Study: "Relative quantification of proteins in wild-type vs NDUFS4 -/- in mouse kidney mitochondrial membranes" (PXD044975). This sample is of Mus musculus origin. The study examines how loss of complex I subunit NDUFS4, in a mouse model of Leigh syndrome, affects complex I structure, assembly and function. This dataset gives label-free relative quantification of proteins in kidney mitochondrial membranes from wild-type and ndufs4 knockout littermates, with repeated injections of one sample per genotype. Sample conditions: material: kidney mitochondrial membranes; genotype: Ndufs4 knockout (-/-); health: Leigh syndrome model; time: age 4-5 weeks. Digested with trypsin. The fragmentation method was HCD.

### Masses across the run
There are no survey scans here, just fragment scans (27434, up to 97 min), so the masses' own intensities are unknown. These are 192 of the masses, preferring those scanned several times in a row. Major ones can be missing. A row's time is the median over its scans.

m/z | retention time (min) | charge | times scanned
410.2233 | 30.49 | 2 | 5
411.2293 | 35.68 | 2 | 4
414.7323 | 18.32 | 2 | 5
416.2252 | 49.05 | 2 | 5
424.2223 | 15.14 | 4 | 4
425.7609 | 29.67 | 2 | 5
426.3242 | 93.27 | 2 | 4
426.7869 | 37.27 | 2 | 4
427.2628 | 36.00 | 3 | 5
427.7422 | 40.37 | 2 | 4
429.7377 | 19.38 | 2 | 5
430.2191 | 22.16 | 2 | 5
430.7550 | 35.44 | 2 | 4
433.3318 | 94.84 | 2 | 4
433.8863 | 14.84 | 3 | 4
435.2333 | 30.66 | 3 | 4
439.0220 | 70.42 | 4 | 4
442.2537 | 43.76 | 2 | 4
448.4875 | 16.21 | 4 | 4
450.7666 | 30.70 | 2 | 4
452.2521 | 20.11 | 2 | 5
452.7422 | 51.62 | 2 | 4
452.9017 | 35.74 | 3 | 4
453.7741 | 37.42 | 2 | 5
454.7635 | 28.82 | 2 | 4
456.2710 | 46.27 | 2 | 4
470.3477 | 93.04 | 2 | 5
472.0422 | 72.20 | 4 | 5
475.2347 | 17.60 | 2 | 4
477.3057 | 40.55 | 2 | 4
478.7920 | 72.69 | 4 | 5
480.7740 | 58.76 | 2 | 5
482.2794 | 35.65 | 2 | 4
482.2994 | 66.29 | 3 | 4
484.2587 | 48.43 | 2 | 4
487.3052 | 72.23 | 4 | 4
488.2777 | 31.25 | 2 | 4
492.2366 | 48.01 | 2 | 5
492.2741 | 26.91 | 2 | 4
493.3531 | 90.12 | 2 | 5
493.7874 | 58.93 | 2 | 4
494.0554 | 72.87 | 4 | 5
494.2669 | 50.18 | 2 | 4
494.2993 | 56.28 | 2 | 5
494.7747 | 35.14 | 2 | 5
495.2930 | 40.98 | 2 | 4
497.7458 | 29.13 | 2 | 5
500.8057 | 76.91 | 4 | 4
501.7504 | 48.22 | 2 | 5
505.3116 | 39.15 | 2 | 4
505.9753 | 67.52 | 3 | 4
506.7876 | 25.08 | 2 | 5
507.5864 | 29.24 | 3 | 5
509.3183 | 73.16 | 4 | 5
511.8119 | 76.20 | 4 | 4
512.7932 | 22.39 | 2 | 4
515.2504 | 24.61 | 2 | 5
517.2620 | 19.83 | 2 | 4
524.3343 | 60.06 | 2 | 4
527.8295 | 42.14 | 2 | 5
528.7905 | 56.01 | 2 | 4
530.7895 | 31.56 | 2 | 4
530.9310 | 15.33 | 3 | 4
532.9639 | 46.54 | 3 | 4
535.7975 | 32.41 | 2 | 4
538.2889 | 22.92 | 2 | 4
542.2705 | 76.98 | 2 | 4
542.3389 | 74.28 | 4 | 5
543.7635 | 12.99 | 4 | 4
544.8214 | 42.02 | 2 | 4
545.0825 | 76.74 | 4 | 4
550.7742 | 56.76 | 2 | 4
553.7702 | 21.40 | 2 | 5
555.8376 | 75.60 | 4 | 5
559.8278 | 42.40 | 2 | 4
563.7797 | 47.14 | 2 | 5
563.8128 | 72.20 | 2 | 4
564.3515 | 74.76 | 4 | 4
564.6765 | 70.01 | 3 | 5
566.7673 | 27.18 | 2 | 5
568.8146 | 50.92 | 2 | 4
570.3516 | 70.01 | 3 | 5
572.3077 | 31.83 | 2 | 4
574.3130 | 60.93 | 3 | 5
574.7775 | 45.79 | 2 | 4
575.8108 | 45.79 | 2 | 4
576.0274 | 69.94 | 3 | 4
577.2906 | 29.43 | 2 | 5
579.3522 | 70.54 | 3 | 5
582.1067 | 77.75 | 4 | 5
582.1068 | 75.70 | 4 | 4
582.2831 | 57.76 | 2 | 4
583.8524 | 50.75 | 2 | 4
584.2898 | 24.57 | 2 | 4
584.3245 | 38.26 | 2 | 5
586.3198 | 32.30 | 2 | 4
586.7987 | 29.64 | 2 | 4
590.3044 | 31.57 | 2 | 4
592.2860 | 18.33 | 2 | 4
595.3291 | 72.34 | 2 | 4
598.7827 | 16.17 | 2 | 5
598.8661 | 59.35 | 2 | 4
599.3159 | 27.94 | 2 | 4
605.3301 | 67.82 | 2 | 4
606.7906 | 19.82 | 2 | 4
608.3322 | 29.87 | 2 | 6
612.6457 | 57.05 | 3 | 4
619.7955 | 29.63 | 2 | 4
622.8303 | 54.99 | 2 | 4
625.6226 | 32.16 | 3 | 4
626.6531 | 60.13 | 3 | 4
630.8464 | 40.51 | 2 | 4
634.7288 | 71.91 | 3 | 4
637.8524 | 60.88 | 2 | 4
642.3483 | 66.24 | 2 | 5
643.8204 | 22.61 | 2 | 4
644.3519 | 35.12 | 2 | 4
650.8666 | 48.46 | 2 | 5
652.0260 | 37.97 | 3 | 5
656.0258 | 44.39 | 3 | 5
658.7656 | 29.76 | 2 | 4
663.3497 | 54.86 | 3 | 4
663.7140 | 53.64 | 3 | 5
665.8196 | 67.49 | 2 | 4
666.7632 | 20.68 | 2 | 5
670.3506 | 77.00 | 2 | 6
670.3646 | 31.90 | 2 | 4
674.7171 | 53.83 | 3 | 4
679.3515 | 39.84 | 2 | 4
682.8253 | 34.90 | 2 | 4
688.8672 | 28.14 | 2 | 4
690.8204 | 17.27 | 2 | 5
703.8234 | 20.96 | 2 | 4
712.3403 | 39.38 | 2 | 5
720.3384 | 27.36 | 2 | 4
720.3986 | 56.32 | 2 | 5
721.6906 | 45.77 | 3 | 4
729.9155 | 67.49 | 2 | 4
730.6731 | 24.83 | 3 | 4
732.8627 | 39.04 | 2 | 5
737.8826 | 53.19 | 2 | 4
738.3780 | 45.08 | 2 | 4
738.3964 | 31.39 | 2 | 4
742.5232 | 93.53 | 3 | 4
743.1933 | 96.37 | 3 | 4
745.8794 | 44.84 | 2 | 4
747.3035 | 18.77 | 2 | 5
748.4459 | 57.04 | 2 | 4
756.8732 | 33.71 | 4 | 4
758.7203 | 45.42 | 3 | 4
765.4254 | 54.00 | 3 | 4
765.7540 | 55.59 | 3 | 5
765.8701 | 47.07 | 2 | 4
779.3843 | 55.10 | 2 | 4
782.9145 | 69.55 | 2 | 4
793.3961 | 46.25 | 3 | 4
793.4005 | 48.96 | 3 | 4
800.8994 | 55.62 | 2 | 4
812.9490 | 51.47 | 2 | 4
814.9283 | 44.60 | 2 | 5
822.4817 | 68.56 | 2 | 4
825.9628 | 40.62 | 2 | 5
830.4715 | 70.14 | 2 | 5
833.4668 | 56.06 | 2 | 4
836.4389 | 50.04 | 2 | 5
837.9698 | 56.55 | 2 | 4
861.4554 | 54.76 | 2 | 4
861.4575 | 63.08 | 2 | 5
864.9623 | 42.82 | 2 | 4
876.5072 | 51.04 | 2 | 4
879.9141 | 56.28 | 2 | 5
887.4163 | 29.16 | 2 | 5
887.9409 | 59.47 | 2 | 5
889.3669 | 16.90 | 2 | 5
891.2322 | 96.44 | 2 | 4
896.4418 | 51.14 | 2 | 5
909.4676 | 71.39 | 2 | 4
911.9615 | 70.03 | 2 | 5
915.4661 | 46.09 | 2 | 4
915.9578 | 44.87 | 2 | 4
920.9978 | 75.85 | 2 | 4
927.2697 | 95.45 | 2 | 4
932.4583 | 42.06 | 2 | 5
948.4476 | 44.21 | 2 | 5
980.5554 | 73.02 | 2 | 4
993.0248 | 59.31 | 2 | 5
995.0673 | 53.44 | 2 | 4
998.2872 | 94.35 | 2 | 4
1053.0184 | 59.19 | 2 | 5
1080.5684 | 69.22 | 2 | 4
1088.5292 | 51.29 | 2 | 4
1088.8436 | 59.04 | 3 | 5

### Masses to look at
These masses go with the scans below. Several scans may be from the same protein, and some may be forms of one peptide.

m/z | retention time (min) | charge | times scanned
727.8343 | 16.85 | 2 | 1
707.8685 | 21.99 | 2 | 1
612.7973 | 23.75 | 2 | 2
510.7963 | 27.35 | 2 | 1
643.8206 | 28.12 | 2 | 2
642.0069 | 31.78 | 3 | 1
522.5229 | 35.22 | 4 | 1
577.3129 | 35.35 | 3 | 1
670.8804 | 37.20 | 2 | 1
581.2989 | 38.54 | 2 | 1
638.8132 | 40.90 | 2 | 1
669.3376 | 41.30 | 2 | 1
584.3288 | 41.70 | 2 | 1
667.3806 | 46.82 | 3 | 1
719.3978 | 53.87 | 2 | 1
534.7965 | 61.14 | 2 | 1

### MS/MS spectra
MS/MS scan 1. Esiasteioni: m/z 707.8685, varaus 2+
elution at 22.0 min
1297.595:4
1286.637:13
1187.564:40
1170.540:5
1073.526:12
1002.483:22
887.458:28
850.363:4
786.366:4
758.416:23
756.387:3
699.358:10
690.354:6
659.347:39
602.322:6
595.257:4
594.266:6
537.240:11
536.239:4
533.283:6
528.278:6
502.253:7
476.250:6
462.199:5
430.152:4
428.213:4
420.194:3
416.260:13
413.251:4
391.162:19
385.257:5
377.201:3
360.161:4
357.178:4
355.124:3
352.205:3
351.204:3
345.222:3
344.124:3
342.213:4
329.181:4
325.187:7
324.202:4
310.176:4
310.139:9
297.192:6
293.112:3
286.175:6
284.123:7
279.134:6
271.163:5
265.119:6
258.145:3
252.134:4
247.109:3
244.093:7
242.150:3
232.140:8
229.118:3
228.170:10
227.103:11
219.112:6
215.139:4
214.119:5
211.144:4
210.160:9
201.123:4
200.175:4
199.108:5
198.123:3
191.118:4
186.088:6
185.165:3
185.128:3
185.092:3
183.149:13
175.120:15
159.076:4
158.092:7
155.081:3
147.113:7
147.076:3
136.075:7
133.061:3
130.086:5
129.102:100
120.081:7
Fragment annotation:
175.120 → y1 +R
232.140 → y2 +G
345.222 → y3 +L
416.260 → y4 +A
602.322 → y6 +GE
659.347 → y7 +G
758.416 → y8 +V
887.458 → y9 +E
1002.483 → y10 +D
1073.526 → y11 +A
1187.564 → y12 +N
1286.637 → y13 +V
228.170 → b2 +KV
342.213 → b3 +N
413.251 → b4 +A
528.278 → b5 +D
756.387 → b7 +EV
158.092 → y1-NH3
1170.540 → y12-NH3
210.160 → b2-H2O
211.144 → b2-NH3
324.202 → b3-H2O
325.187 → b3-NH3
200.175 → a2
385.257 → a4
699.358 → precursor-NH3^2
185.128 → internal AL
186.088 → internal NA
201.123 → internal EV-CO
214.119 → internal VN
229.118 → internal EV
242.150 → internal ALG
244.093 → internal GGE
Peptide candidates:
* KVNADEVGGEALGR, probability 0.99

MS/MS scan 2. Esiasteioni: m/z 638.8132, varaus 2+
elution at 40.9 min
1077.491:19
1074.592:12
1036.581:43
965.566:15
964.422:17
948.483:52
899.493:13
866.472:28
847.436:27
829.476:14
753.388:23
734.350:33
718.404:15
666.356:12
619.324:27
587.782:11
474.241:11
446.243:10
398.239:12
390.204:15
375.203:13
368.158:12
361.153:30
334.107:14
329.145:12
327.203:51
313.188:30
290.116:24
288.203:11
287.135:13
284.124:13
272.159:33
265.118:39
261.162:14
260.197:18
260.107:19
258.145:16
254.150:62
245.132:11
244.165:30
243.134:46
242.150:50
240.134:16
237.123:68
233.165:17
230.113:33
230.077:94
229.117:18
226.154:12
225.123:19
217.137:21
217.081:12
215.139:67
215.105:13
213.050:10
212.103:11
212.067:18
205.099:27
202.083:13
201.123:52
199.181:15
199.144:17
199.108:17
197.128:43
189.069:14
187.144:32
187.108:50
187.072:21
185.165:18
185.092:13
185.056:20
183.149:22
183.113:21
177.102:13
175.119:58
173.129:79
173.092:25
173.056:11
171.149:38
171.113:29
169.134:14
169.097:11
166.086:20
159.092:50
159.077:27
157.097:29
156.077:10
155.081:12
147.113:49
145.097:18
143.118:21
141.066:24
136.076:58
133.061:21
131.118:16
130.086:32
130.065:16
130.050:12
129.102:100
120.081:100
Fragment annotation:
175.119 → y1 +R
619.324 → y5
734.350 → y6 +D
847.436 → y7 +L
948.483 → y8 +T
230.077 → b2 +DN
329.145 → b3 +V
212.067 → b2-H2O
213.050 → b2-NH3
202.083 → a2
Peptide candidates:
* DNVTLDMELAR, probability 0.90

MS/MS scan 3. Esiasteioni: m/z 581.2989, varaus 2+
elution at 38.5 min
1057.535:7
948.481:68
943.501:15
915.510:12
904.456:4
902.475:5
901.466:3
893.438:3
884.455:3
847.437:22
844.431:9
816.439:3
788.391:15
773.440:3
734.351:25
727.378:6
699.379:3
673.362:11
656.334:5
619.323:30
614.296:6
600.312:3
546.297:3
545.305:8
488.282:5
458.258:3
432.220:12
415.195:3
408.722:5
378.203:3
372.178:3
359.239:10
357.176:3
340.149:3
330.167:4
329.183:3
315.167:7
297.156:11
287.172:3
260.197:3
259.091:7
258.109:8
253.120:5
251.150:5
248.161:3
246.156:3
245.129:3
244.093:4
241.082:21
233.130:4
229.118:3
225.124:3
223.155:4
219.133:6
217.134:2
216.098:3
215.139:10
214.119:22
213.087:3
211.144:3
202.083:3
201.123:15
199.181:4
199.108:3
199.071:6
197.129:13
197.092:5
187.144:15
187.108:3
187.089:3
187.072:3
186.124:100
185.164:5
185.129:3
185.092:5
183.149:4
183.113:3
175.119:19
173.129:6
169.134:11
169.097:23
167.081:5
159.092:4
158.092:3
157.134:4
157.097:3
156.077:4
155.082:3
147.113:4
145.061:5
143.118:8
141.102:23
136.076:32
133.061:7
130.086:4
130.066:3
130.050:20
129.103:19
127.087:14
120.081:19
Compared with scan 2, this peptide measures about 115.03 Da lighter. Recurring here: that scan's y1, y5, y6, y7 and y8. Shifted by that mass: that scan's b3 to 214.119 (b2 here).
Fragment annotation:
175.119 → y1 +R
246.156 → y2 +A
359.239 → y3 +L
488.282 → y4 +E
619.323 → y5 +M
734.351 → y6 +D
847.437 → y7 +L
948.481 → y8 +T
214.119 → b2 +NV
315.167 → b3 +T
158.092 → y1-NH3
197.092 → b2-NH3
297.156 → b3-H2O
186.124 → a2
287.172 → a3
330.167 → internal TLD
Peptide candidates:
* NVTLDMELAR, probability 0.99

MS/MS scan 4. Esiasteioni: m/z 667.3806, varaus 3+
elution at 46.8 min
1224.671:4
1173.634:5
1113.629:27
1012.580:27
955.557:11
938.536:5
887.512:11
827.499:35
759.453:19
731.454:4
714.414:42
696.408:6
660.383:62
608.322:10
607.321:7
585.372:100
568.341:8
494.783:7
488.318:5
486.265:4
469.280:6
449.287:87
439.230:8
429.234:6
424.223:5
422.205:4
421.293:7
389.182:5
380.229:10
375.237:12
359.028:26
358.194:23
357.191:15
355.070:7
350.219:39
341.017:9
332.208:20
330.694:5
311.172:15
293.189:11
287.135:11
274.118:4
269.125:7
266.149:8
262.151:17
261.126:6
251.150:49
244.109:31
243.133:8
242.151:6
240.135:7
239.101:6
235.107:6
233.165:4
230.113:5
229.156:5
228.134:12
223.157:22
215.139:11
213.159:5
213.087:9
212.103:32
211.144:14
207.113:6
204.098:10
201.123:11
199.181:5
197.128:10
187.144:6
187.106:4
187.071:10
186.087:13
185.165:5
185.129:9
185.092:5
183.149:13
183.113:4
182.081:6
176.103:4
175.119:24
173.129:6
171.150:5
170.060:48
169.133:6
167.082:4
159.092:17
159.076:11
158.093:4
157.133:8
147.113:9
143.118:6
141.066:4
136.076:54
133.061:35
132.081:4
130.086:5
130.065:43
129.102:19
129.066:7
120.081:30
Fragment annotation:
175.119 → y1 +R
262.151 → y2 +S
375.237 → y3 +L
488.318 → y4 +L
585.372 → y5 +P
293.189 → y5^2
714.414 → y6 +E
827.499 → y7 +L
955.557 → y8 +Q
1012.580 → y9 +G
1113.629 → y10 +T
251.150 → b2 +HL
350.219 → b3 +V
449.287 → b4 +V
660.383 → b6 +PN
330.694 → b6^2
759.453 → b7 +V
380.229 → b7^2
887.512 → b8 +Q
494.783 → b9^2 +T
1173.634 → b11 +GQ
158.093 → y1-NH3
568.341 → y5-NH3
696.408 → y6-H2O
938.536 → y8-NH3
469.280 → y8-H2O^2
332.208 → b3-H2O
486.265 → b9-NH3^2
223.157 → a2
421.293 → a4
731.454 → a7
141.066 → internal TG-H2O
159.076 → internal TG
169.133 → internal VP-CO
173.129 → internal LS-CO
183.113 → internal LS-H2O
183.149 → internal PL-CO
185.165 → internal LV-CO
186.087 → internal GQ
197.128 → internal VP
201.123 → internal LS
211.144 → internal PL
212.103 → internal PN
213.159 → internal LV
215.139 → internal LE-CO
228.134 → internal VQ
230.113 → internal QT
242.151 → internal QL
243.133 → internal LE
269.125 → internal QTG-H2O
287.135 → internal QTG
311.172 → internal VPN
439.230 → internal PNVQ
Peptide candidates:
* HLVVPNVQTGQLEPLLSR, probability 0.99

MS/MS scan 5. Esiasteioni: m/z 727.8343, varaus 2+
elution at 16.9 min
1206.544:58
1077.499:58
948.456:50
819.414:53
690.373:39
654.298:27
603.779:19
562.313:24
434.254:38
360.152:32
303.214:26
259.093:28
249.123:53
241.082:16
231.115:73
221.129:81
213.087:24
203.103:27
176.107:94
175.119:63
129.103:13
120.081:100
Fragment annotation:
175.119 → y1 +R
303.214 → y2 +K
434.254 → y3 +M
562.313 → y4 +Q
690.373 → y5 +Q
819.414 → y6 +E
948.456 → y7 +E
1077.499 → y8 +E
1206.544 → y9 +E
603.779 → y9^2
654.298 → y10^2 +T
249.123 → b2 +FT
231.115 → b2-H2O
360.152 → b3-H2O
221.129 → a2
241.082 → internal EE-H2O
259.093 → internal EE
120.081 → imm F
Peptide candidates:
* FTEEEEQQMKR, probability 0.99

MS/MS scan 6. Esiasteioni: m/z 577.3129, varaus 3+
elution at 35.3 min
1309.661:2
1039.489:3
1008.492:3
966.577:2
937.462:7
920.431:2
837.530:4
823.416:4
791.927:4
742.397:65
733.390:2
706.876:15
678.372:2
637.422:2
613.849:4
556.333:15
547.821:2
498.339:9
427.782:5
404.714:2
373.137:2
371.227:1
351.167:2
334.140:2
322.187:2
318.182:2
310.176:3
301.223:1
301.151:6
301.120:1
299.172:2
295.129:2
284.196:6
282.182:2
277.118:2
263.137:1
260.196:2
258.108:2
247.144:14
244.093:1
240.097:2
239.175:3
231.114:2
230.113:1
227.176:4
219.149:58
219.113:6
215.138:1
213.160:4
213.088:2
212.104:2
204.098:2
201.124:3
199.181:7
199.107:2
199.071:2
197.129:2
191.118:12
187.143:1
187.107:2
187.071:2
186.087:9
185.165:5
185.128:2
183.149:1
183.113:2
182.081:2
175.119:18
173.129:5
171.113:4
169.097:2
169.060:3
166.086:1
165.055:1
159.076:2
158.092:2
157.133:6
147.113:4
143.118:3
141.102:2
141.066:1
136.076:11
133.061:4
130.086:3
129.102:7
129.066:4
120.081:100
Fragment annotation:
175.119 → y1 +R
498.339 → y4 +PLI
427.782 → y7^2 +SIR
556.333 → y9^2 +QE
613.849 → y10^2 +D
678.372 → y11^2 +E
706.876 → y12^2 +G
742.397 → y13^2 +A
791.927 → y14^2 +V
247.144 → b2 +FV
318.182 → b3 +A
158.092 → y1-NH3
637.422 → y5-NH3
837.530 → y7-NH3
966.577 → y8-NH3
547.821 → y9-NH3^2
733.390 → y13-H2O^2
219.149 → a2
129.066 → internal AG
143.118 → internal VA-CO
159.076 → internal GE-CO
169.060 → internal GE-H2O
171.113 → internal VA
173.129 → internal SI-CO
183.113 → internal SI-H2O
187.071 → internal GE
199.181 → internal LI-CO
201.124 → internal SI
227.176 → internal LI
230.113 → internal QE-CO
240.097 → internal QE-H2O
244.093 → internal DQ
258.108 → internal QE
373.137 → internal EDQ
120.081 → imm F
Peptide candidates:
* FVAGEDQESIRPLIR, probability 0.99

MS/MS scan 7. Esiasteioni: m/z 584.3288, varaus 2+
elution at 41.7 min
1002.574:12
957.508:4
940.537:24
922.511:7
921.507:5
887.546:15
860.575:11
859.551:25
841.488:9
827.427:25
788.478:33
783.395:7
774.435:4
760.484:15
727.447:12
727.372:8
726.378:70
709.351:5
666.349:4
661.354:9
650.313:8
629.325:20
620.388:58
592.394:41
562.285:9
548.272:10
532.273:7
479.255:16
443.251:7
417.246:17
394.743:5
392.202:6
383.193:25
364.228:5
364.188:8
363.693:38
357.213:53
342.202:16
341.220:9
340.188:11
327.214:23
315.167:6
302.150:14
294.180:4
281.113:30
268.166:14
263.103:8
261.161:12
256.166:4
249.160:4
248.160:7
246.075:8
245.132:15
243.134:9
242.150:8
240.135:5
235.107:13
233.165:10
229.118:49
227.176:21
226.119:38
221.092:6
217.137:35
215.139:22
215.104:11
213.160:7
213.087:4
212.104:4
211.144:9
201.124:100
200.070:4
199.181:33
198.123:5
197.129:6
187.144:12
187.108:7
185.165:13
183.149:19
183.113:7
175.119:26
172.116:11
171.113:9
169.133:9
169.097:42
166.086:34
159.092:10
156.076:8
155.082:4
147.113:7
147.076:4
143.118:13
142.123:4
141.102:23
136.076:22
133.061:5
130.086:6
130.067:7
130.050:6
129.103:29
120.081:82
Fragment annotation:
166.086 → y1 +F
281.113 → y2 +D
548.272 → y5 +PAV
171.113 → b2 +AV
327.214 → b3 +R
261.161 → b5^2 +PP
620.388 → b6 +V
788.478 → b8 +PA
394.743 → b8^2
887.546 → b9 +V
1002.574 → b10 +D
263.103 → y2-H2O
629.325 → y6-H2O
726.378 → y7-H2O
143.118 → a2
592.394 → a6
760.484 → a8
859.551 → a9
268.166 → internal VPA
294.180 → internal PPV
383.193 → internal PAVD
120.081 → imm F
Peptide candidates:
* AVRPPVPAVDF, probability 0.99

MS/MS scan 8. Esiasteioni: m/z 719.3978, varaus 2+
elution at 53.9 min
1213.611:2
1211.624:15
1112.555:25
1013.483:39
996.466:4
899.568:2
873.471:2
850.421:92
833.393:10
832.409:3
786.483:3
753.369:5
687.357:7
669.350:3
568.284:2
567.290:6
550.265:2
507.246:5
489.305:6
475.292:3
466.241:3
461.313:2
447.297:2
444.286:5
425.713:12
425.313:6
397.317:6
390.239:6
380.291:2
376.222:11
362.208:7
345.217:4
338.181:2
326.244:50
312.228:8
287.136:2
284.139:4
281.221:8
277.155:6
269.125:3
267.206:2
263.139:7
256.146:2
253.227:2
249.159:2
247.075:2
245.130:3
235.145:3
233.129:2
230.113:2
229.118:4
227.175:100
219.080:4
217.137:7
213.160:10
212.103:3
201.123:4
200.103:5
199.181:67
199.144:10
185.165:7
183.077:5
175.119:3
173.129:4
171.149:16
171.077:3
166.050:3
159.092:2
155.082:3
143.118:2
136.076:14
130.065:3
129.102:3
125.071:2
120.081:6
Fragment annotation:
338.181 → y2 +RY
466.241 → y3 +Q
567.290 → y4 +T
753.369 → y5 +W
850.421 → y6 +P
425.713 → y6^2
1013.483 → y7 +Y
507.246 → y7^2
1112.555 → y8 +V
1211.624 → y9 +V
227.175 → b2 +LL
326.244 → b3 +V
425.313 → b4 +V
550.265 → y4-NH3
832.409 → y6-H2O
833.393 → y6-NH3
996.466 → y7-NH3
199.181 → a2
397.317 → a4
171.149 → internal VV-CO
185.165 → internal LV-CO
199.144 → internal VV
212.103 → internal TQ-H2O
213.160 → internal LV
230.113 → internal TQ
235.145 → internal VY-CO
256.146 → internal PW-CO
263.139 → internal VY
284.139 → internal PW
312.228 → internal LVV
362.208 → internal VVY
475.292 → internal LVVY
669.350 → internal PWTQR
136.076 → imm Y
159.092 → imm W
Peptide candidates:
* LLVVYPWTQRY, probability 0.99

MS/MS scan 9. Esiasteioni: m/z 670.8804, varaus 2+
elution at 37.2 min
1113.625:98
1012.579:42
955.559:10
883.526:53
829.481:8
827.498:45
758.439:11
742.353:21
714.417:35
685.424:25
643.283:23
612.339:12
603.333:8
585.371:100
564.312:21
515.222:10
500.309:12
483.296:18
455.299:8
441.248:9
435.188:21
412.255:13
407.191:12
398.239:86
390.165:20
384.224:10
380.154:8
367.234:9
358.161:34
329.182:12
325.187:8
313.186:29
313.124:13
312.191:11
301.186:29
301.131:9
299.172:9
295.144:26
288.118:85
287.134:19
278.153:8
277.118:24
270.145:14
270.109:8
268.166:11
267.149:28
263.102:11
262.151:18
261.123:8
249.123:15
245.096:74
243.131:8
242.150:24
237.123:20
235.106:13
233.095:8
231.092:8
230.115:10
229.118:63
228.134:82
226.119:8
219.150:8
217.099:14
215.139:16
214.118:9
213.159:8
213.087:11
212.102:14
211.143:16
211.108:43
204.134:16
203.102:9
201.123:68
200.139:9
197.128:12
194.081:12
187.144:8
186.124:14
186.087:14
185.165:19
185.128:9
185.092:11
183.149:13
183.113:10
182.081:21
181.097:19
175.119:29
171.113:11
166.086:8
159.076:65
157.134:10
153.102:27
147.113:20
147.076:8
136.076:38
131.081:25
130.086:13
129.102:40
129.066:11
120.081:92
Against scan 4, this peptide measures about 659.37 Da lighter. Recurring here: that scan's y1, y2, y5, y6, y7, y8, y9 and y10. Shifted by that mass: scan 4's b8 to 228.134 (b2 here).
Fragment annotation:
175.119 → y1 +R
262.151 → y2 +S
585.371 → y5 +PLL
714.417 → y6 +E
827.498 → y7 +L
955.559 → y8 +Q
1012.579 → y9 +G
1113.625 → y10 +T
228.134 → b2 +VQ
329.182 → b3 +T
612.339 → y11-H2O^2
211.108 → b2-NH3
200.139 → a2
301.186 → a3
287.134 → internal QTG
299.172 → internal GQL
Peptide candidates:
* VQTGQLEPLLSR, probability 0.99

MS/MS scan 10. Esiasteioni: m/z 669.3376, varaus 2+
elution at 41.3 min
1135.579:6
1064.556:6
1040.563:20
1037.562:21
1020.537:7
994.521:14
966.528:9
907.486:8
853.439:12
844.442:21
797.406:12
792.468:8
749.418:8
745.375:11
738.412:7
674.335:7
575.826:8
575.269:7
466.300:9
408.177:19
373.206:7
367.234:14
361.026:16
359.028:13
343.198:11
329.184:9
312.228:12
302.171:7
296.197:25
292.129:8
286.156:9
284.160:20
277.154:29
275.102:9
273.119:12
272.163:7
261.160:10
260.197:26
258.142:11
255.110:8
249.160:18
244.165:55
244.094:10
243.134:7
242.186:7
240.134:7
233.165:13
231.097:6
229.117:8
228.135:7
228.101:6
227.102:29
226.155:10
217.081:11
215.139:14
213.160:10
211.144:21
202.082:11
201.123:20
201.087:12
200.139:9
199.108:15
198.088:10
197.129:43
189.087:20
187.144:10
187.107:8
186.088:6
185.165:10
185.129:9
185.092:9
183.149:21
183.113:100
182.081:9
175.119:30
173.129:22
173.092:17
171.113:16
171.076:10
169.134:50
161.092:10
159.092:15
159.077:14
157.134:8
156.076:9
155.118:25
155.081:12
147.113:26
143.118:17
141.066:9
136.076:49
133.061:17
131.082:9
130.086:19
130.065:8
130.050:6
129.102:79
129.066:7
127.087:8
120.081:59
Fragment annotation:
260.197 → y2 +KL
792.468 → y8
907.486 → y9 +D
994.521 → y10 +S
159.077 → b2 +AS
273.119 → b4 +GG
242.186 → y2-H2O
141.066 → b2-H2O
198.088 → b3-H2O
255.110 → b4-H2O
131.082 → a2
120.081 → imm F
Peptide candidates:
* ASGGASDGGFSAIKL, probability 0.90

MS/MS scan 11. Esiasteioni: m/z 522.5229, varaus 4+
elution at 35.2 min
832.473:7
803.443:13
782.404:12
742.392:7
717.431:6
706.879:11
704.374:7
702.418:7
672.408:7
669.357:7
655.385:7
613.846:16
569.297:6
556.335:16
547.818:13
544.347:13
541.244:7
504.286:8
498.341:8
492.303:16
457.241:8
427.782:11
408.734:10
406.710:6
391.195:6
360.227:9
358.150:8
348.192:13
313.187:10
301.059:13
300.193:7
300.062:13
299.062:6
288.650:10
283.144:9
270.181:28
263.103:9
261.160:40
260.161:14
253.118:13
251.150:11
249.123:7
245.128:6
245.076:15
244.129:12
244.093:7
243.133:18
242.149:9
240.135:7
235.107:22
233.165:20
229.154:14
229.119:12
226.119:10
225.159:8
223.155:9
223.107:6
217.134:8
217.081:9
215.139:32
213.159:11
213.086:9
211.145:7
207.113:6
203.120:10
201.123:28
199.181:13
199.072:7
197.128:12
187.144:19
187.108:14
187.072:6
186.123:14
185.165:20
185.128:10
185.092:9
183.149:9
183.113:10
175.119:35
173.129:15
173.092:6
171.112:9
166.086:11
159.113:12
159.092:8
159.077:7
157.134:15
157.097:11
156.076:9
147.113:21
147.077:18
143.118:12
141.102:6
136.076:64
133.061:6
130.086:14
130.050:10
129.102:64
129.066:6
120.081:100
Relative to scan 6, this peptide measures about 357.15 Da heavier. The peaks in common include scan 6's y1, y4, y7^2, y9^2, y10^2, y12^2 and y13^2.
Fragment annotation:
175.119 → y1 +R
498.341 → y4 +PLI
427.782 → y7^2 +SIR
492.303 → y8^2 +E
556.335 → y9^2 +Q
613.846 → y10^2 +D
706.879 → y12^2 +GE
742.392 → y13^2 +A
358.150 → b3 +YGH
547.818 → y9-NH3^2
669.357 → y11-H2O^2
120.081 → imm F
136.076 → imm Y
Peptide candidates:
* YGHFVAGEDQESIRPLIR, probability 0.99

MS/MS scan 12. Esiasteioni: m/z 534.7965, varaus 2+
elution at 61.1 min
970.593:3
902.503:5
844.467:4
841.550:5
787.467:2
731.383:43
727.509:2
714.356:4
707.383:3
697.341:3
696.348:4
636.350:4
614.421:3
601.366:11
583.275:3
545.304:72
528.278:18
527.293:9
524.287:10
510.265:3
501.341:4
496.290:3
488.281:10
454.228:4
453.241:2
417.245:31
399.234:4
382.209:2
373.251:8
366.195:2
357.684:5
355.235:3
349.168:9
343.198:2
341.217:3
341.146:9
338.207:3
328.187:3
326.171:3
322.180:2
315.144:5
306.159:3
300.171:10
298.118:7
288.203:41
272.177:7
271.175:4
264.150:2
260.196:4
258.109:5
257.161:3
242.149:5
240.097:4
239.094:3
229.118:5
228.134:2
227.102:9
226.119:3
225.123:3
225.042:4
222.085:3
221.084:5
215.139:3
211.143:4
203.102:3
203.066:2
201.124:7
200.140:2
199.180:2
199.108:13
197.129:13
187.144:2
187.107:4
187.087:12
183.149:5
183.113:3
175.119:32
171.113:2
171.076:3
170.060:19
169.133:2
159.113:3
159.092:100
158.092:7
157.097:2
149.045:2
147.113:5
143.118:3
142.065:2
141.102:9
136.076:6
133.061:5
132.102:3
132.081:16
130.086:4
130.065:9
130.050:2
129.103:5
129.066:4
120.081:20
Fragment annotation:
175.119 → y1 +R
288.203 → y2 +L
417.245 → y3 +E
545.304 → y4 +Q
731.383 → y5 +W
366.195 → y5^2
844.467 → y6 +L
225.123 → b2 +[Gln->pyro-Glu]-QL
338.207 → b3 +L
524.287 → b4 +W
158.092 → y1-NH3
271.175 → y2-NH3
399.234 → y3-H2O
527.293 → y4-H2O
528.278 → y4-NH3
264.150 → y4-H2O^2
714.356 → y5-NH3
357.684 → y5-NH3^2
197.129 → a2
496.290 → a4
240.097 → internal QE-H2O
258.109 → internal QE
272.177 → internal LW-CO
300.171 → internal LW
315.144 → internal WQ
159.092 → imm W
Peptide candidates:
* [Gln->pyro-Glu]-QLLWQELR, probability 0.99

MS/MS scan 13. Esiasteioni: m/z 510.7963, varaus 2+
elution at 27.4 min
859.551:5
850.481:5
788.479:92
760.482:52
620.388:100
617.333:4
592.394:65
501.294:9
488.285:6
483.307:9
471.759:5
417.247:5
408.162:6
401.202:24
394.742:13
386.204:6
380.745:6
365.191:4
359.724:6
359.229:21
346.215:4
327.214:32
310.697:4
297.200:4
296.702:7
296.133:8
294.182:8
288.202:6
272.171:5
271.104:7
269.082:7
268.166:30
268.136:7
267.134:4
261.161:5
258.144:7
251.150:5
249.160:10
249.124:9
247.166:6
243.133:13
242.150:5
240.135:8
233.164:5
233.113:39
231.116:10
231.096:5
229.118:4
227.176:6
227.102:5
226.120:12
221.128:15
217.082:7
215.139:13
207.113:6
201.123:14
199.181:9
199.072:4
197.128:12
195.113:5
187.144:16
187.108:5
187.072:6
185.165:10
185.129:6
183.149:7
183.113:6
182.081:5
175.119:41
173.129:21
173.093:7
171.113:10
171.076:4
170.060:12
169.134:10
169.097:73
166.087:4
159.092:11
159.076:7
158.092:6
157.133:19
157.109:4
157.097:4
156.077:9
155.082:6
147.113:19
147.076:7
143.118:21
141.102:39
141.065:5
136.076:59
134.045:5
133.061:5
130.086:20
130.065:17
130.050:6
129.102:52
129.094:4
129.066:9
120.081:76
Against scan 7, the neutral mass is about 147.07 Da lighter. Shared peaks include scan 7's b2, b3, b5^2, b6, b8 and b8^2. Shifted by that mass: scan 7's y2 to 134.045 (y1 here), y5 to 401.202 (y4 here).
Fragment annotation:
134.045 → y1 +D
233.113 → y2 +V
401.202 → y4 +PA
850.481 → y8
171.113 → b2 +AV
327.214 → b3 +R
261.161 → b5^2 +PP
620.388 → b6 +V
310.697 → b6^2
359.229 → b7^2 +P
788.479 → b8 +A
394.742 → b8^2
143.118 → a2
592.394 → a6
760.482 → a8
268.166 → internal VPA
294.182 → internal PPV
Peptide candidates:
* AVRPPVPAVD, probability 0.99

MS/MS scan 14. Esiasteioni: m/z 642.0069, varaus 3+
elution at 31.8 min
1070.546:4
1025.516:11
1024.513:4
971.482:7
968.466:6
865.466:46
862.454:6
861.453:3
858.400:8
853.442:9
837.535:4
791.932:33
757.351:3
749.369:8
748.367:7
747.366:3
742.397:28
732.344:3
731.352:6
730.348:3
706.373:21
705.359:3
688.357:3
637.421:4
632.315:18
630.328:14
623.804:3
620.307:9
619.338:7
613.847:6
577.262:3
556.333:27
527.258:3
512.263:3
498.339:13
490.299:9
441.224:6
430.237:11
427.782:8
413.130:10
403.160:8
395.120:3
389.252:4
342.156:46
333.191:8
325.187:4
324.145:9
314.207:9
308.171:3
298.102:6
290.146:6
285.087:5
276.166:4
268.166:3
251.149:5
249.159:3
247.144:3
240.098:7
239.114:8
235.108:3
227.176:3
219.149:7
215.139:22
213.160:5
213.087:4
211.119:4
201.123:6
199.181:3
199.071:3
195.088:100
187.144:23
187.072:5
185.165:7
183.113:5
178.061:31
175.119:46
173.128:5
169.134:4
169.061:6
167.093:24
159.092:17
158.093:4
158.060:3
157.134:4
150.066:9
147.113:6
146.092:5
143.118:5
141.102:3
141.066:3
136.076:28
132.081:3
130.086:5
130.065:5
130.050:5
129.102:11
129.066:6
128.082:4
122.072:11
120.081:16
Relative to scan 11, the neutral mass is about 163.06 Da lighter. Recurring here: that scan's y1, y4, y7^2, y9^2, y10^2 and y13^2. Shifted by that mass: that scan's b3 to 195.088 (b2 here).
Fragment annotation:
175.119 → y1 +R
498.339 → y4 +PLI
427.782 → y7^2 +SIR
556.333 → y9^2 +QE
613.847 → y10^2 +D
742.397 → y13^2 +AGE
791.932 → y14^2 +V
865.466 → y15^2 +F
195.088 → b2 +GH
342.156 → b3 +F
441.224 → b4 +V
512.263 → b5 +A
158.093 → y1-NH3
837.535 → y7-NH3
324.145 → b3-H2O
167.093 → a2
129.066 → internal AG
169.061 → internal GE-H2O
173.128 → internal SI-CO
183.113 → internal SI-H2O
187.072 → internal GE
199.181 → internal LI-CO
201.123 → internal SI
219.149 → internal FV-CO
227.176 → internal LI
247.144 → internal FV
120.081 → imm F
Peptide candidates:
* GHFVAGEDQESIRPLIR, probability 0.99

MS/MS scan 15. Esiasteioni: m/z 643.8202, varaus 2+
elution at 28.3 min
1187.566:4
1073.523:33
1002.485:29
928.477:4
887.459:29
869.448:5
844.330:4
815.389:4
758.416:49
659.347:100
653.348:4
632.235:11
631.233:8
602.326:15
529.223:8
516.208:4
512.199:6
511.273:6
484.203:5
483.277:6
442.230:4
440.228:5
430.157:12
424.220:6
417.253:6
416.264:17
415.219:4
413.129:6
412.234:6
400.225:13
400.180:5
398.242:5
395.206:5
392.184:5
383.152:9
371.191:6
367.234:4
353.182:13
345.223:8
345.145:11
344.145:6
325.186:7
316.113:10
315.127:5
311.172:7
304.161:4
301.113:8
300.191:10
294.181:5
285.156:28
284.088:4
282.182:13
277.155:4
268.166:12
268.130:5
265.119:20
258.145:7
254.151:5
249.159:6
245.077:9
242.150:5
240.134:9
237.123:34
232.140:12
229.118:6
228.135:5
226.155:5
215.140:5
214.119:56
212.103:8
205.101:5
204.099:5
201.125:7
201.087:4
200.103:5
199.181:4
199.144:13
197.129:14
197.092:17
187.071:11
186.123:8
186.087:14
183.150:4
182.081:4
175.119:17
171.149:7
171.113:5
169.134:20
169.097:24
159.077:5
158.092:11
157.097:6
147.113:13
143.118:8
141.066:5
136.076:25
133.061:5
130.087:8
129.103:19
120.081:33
Against scan 1, the neutral mass is about 128.10 Da lighter. The peaks in common include that scan's y4, y6, y7, y8, y9, y10, y11 and y12. Moved by the same mass: scan 1's b3 to 214.119 (b2 here), b4 to 285.156 (b3 here), b5 to 400.180 (b4 here).
Fragment annotation:
175.119 → y1 +R
232.140 → y2 +G
345.223 → y3 +L
416.264 → y4 +A
602.326 → y6 +GE
659.347 → y7 +G
758.416 → y8 +V
887.459 → y9 +E
1002.485 → y10 +D
1073.523 → y11 +A
1187.566 → y12 +N
214.119 → b2 +VN
285.156 → b3 +A
400.180 → b4 +D
529.223 → b5 +E
158.092 → y1-NH3
869.448 → y9-H2O
197.092 → b2-NH3
268.130 → b3-NH3
383.152 → b4-NH3
512.199 → b5-NH3
186.123 → a2
129.103 → internal VG-CO
143.118 → internal LG-CO
157.097 → internal VG
159.077 → internal AD-CO
171.113 → internal LG
186.087 → internal NA
187.071 → internal AD
201.087 → internal EA
201.125 → internal EV-CO
229.118 → internal EV
242.150 → internal ALG
245.077 → internal DE
301.113 → internal NAD
316.113 → internal ADE
344.145 → internal DEV
371.191 → internal GEAL
430.157 → internal NADE
Peptide candidates:
* VNADEVGGEALGR, probability 0.99

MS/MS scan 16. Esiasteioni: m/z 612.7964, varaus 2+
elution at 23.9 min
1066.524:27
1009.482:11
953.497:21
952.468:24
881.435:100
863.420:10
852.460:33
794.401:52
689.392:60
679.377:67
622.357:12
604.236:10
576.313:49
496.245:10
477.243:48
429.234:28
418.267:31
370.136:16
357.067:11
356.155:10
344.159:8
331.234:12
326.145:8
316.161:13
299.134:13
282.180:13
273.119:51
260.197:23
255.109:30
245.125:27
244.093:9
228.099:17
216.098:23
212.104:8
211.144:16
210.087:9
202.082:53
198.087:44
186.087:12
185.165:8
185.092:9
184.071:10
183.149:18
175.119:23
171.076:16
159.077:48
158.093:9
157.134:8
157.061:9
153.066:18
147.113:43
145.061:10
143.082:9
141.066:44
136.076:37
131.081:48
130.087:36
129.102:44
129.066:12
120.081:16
Against scan 10, this peptide measures about 113.08 Da lighter. Shared peaks include scan 10's b2 and b4. Moved by the same mass: scan 10's y2 to 147.113 (y1 here), y8 to 679.377 (y7 here), y9 to 794.401 (y8 here), y10 to 881.435 (y9 here).
Fragment annotation:
147.113 → y1 +K
260.197 → y2 +I
331.234 → y3 +A
418.267 → y4 +S
622.357 → y6 +GF
679.377 → y7 +G
794.401 → y8 +D
881.435 → y9 +S
952.468 → y10 +A
1009.482 → y11 +G
1066.524 → y12 +G
159.077 → b2 +AS
216.098 → b3 +G
273.119 → b4 +G
344.159 → b5 +A
129.102 → y1-H2O
130.087 → y1-NH3
863.420 → y9-H2O
496.245 → y11-H2O^2
141.066 → b2-H2O
198.087 → b3-H2O
255.109 → b4-H2O
326.145 → b5-H2O
131.081 → a2
245.125 → a4
316.161 → a5
129.066 → internal GA
145.061 → internal SG
184.071 → internal SGG-H2O
186.087 → internal GGA
202.082 → internal SGG
120.081 → imm F
Peptide candidates:
* ASGGASDGGFSAIK, probability 0.99

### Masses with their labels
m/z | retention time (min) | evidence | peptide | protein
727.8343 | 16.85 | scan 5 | FTEEEEQQMKR | Prodh
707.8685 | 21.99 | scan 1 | KVNADEVGGEALGR | Hbbt1
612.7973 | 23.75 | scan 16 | ASGGASDGGFSAIK | Prodh
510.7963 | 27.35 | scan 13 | AVRPPVPAVD | Prodh
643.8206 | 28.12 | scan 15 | VNADEVGGEALGR | Hbbt1
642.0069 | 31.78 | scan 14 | GHFVAGEDQESIRPLIR | Prodh
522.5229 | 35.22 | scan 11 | YGHFVAGEDQESIRPLIR | Prodh
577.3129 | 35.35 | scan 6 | FVAGEDQESIRPLIR | Prodh
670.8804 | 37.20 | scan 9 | VQTGQLEPLLSR | Prodh
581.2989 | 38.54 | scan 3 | NVTLDMELAR | Prodh
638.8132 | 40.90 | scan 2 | DNVTLDMELAR | Prodh
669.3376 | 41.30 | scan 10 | ASGGASDGGFSAIKL | Prodh
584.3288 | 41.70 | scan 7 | AVRPPVPAVDF | Prodh
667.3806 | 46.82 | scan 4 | HLVVPNVQTGQLEPLLSR | Prodh
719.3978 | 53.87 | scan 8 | LLVVYPWTQRY | Hbbt1 (or a close relative)
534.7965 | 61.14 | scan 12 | [Gln->pyro-Glu]-QLLWQELR | Prodh

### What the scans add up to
- Scans 1, 8 and 15: 3 peptides of Beta-globin (Hbbt1, A8DUK2). These scans cover residues 18-31 and 36-46 of its 151 residues. 1 of the peptides could also come from a close relative.
- Scans 2, 3, 4, 5, 6, 7, 9, 10, 11, 12, 13, 14 and 16: 13 peptides of Proline dehydrogenase 1, mitochondrial (Prodh, Q9WU79). These scans cover residues 44-54, 113-130, 220-234, 329-357, 420-430 and 579-586 of its 599 residues.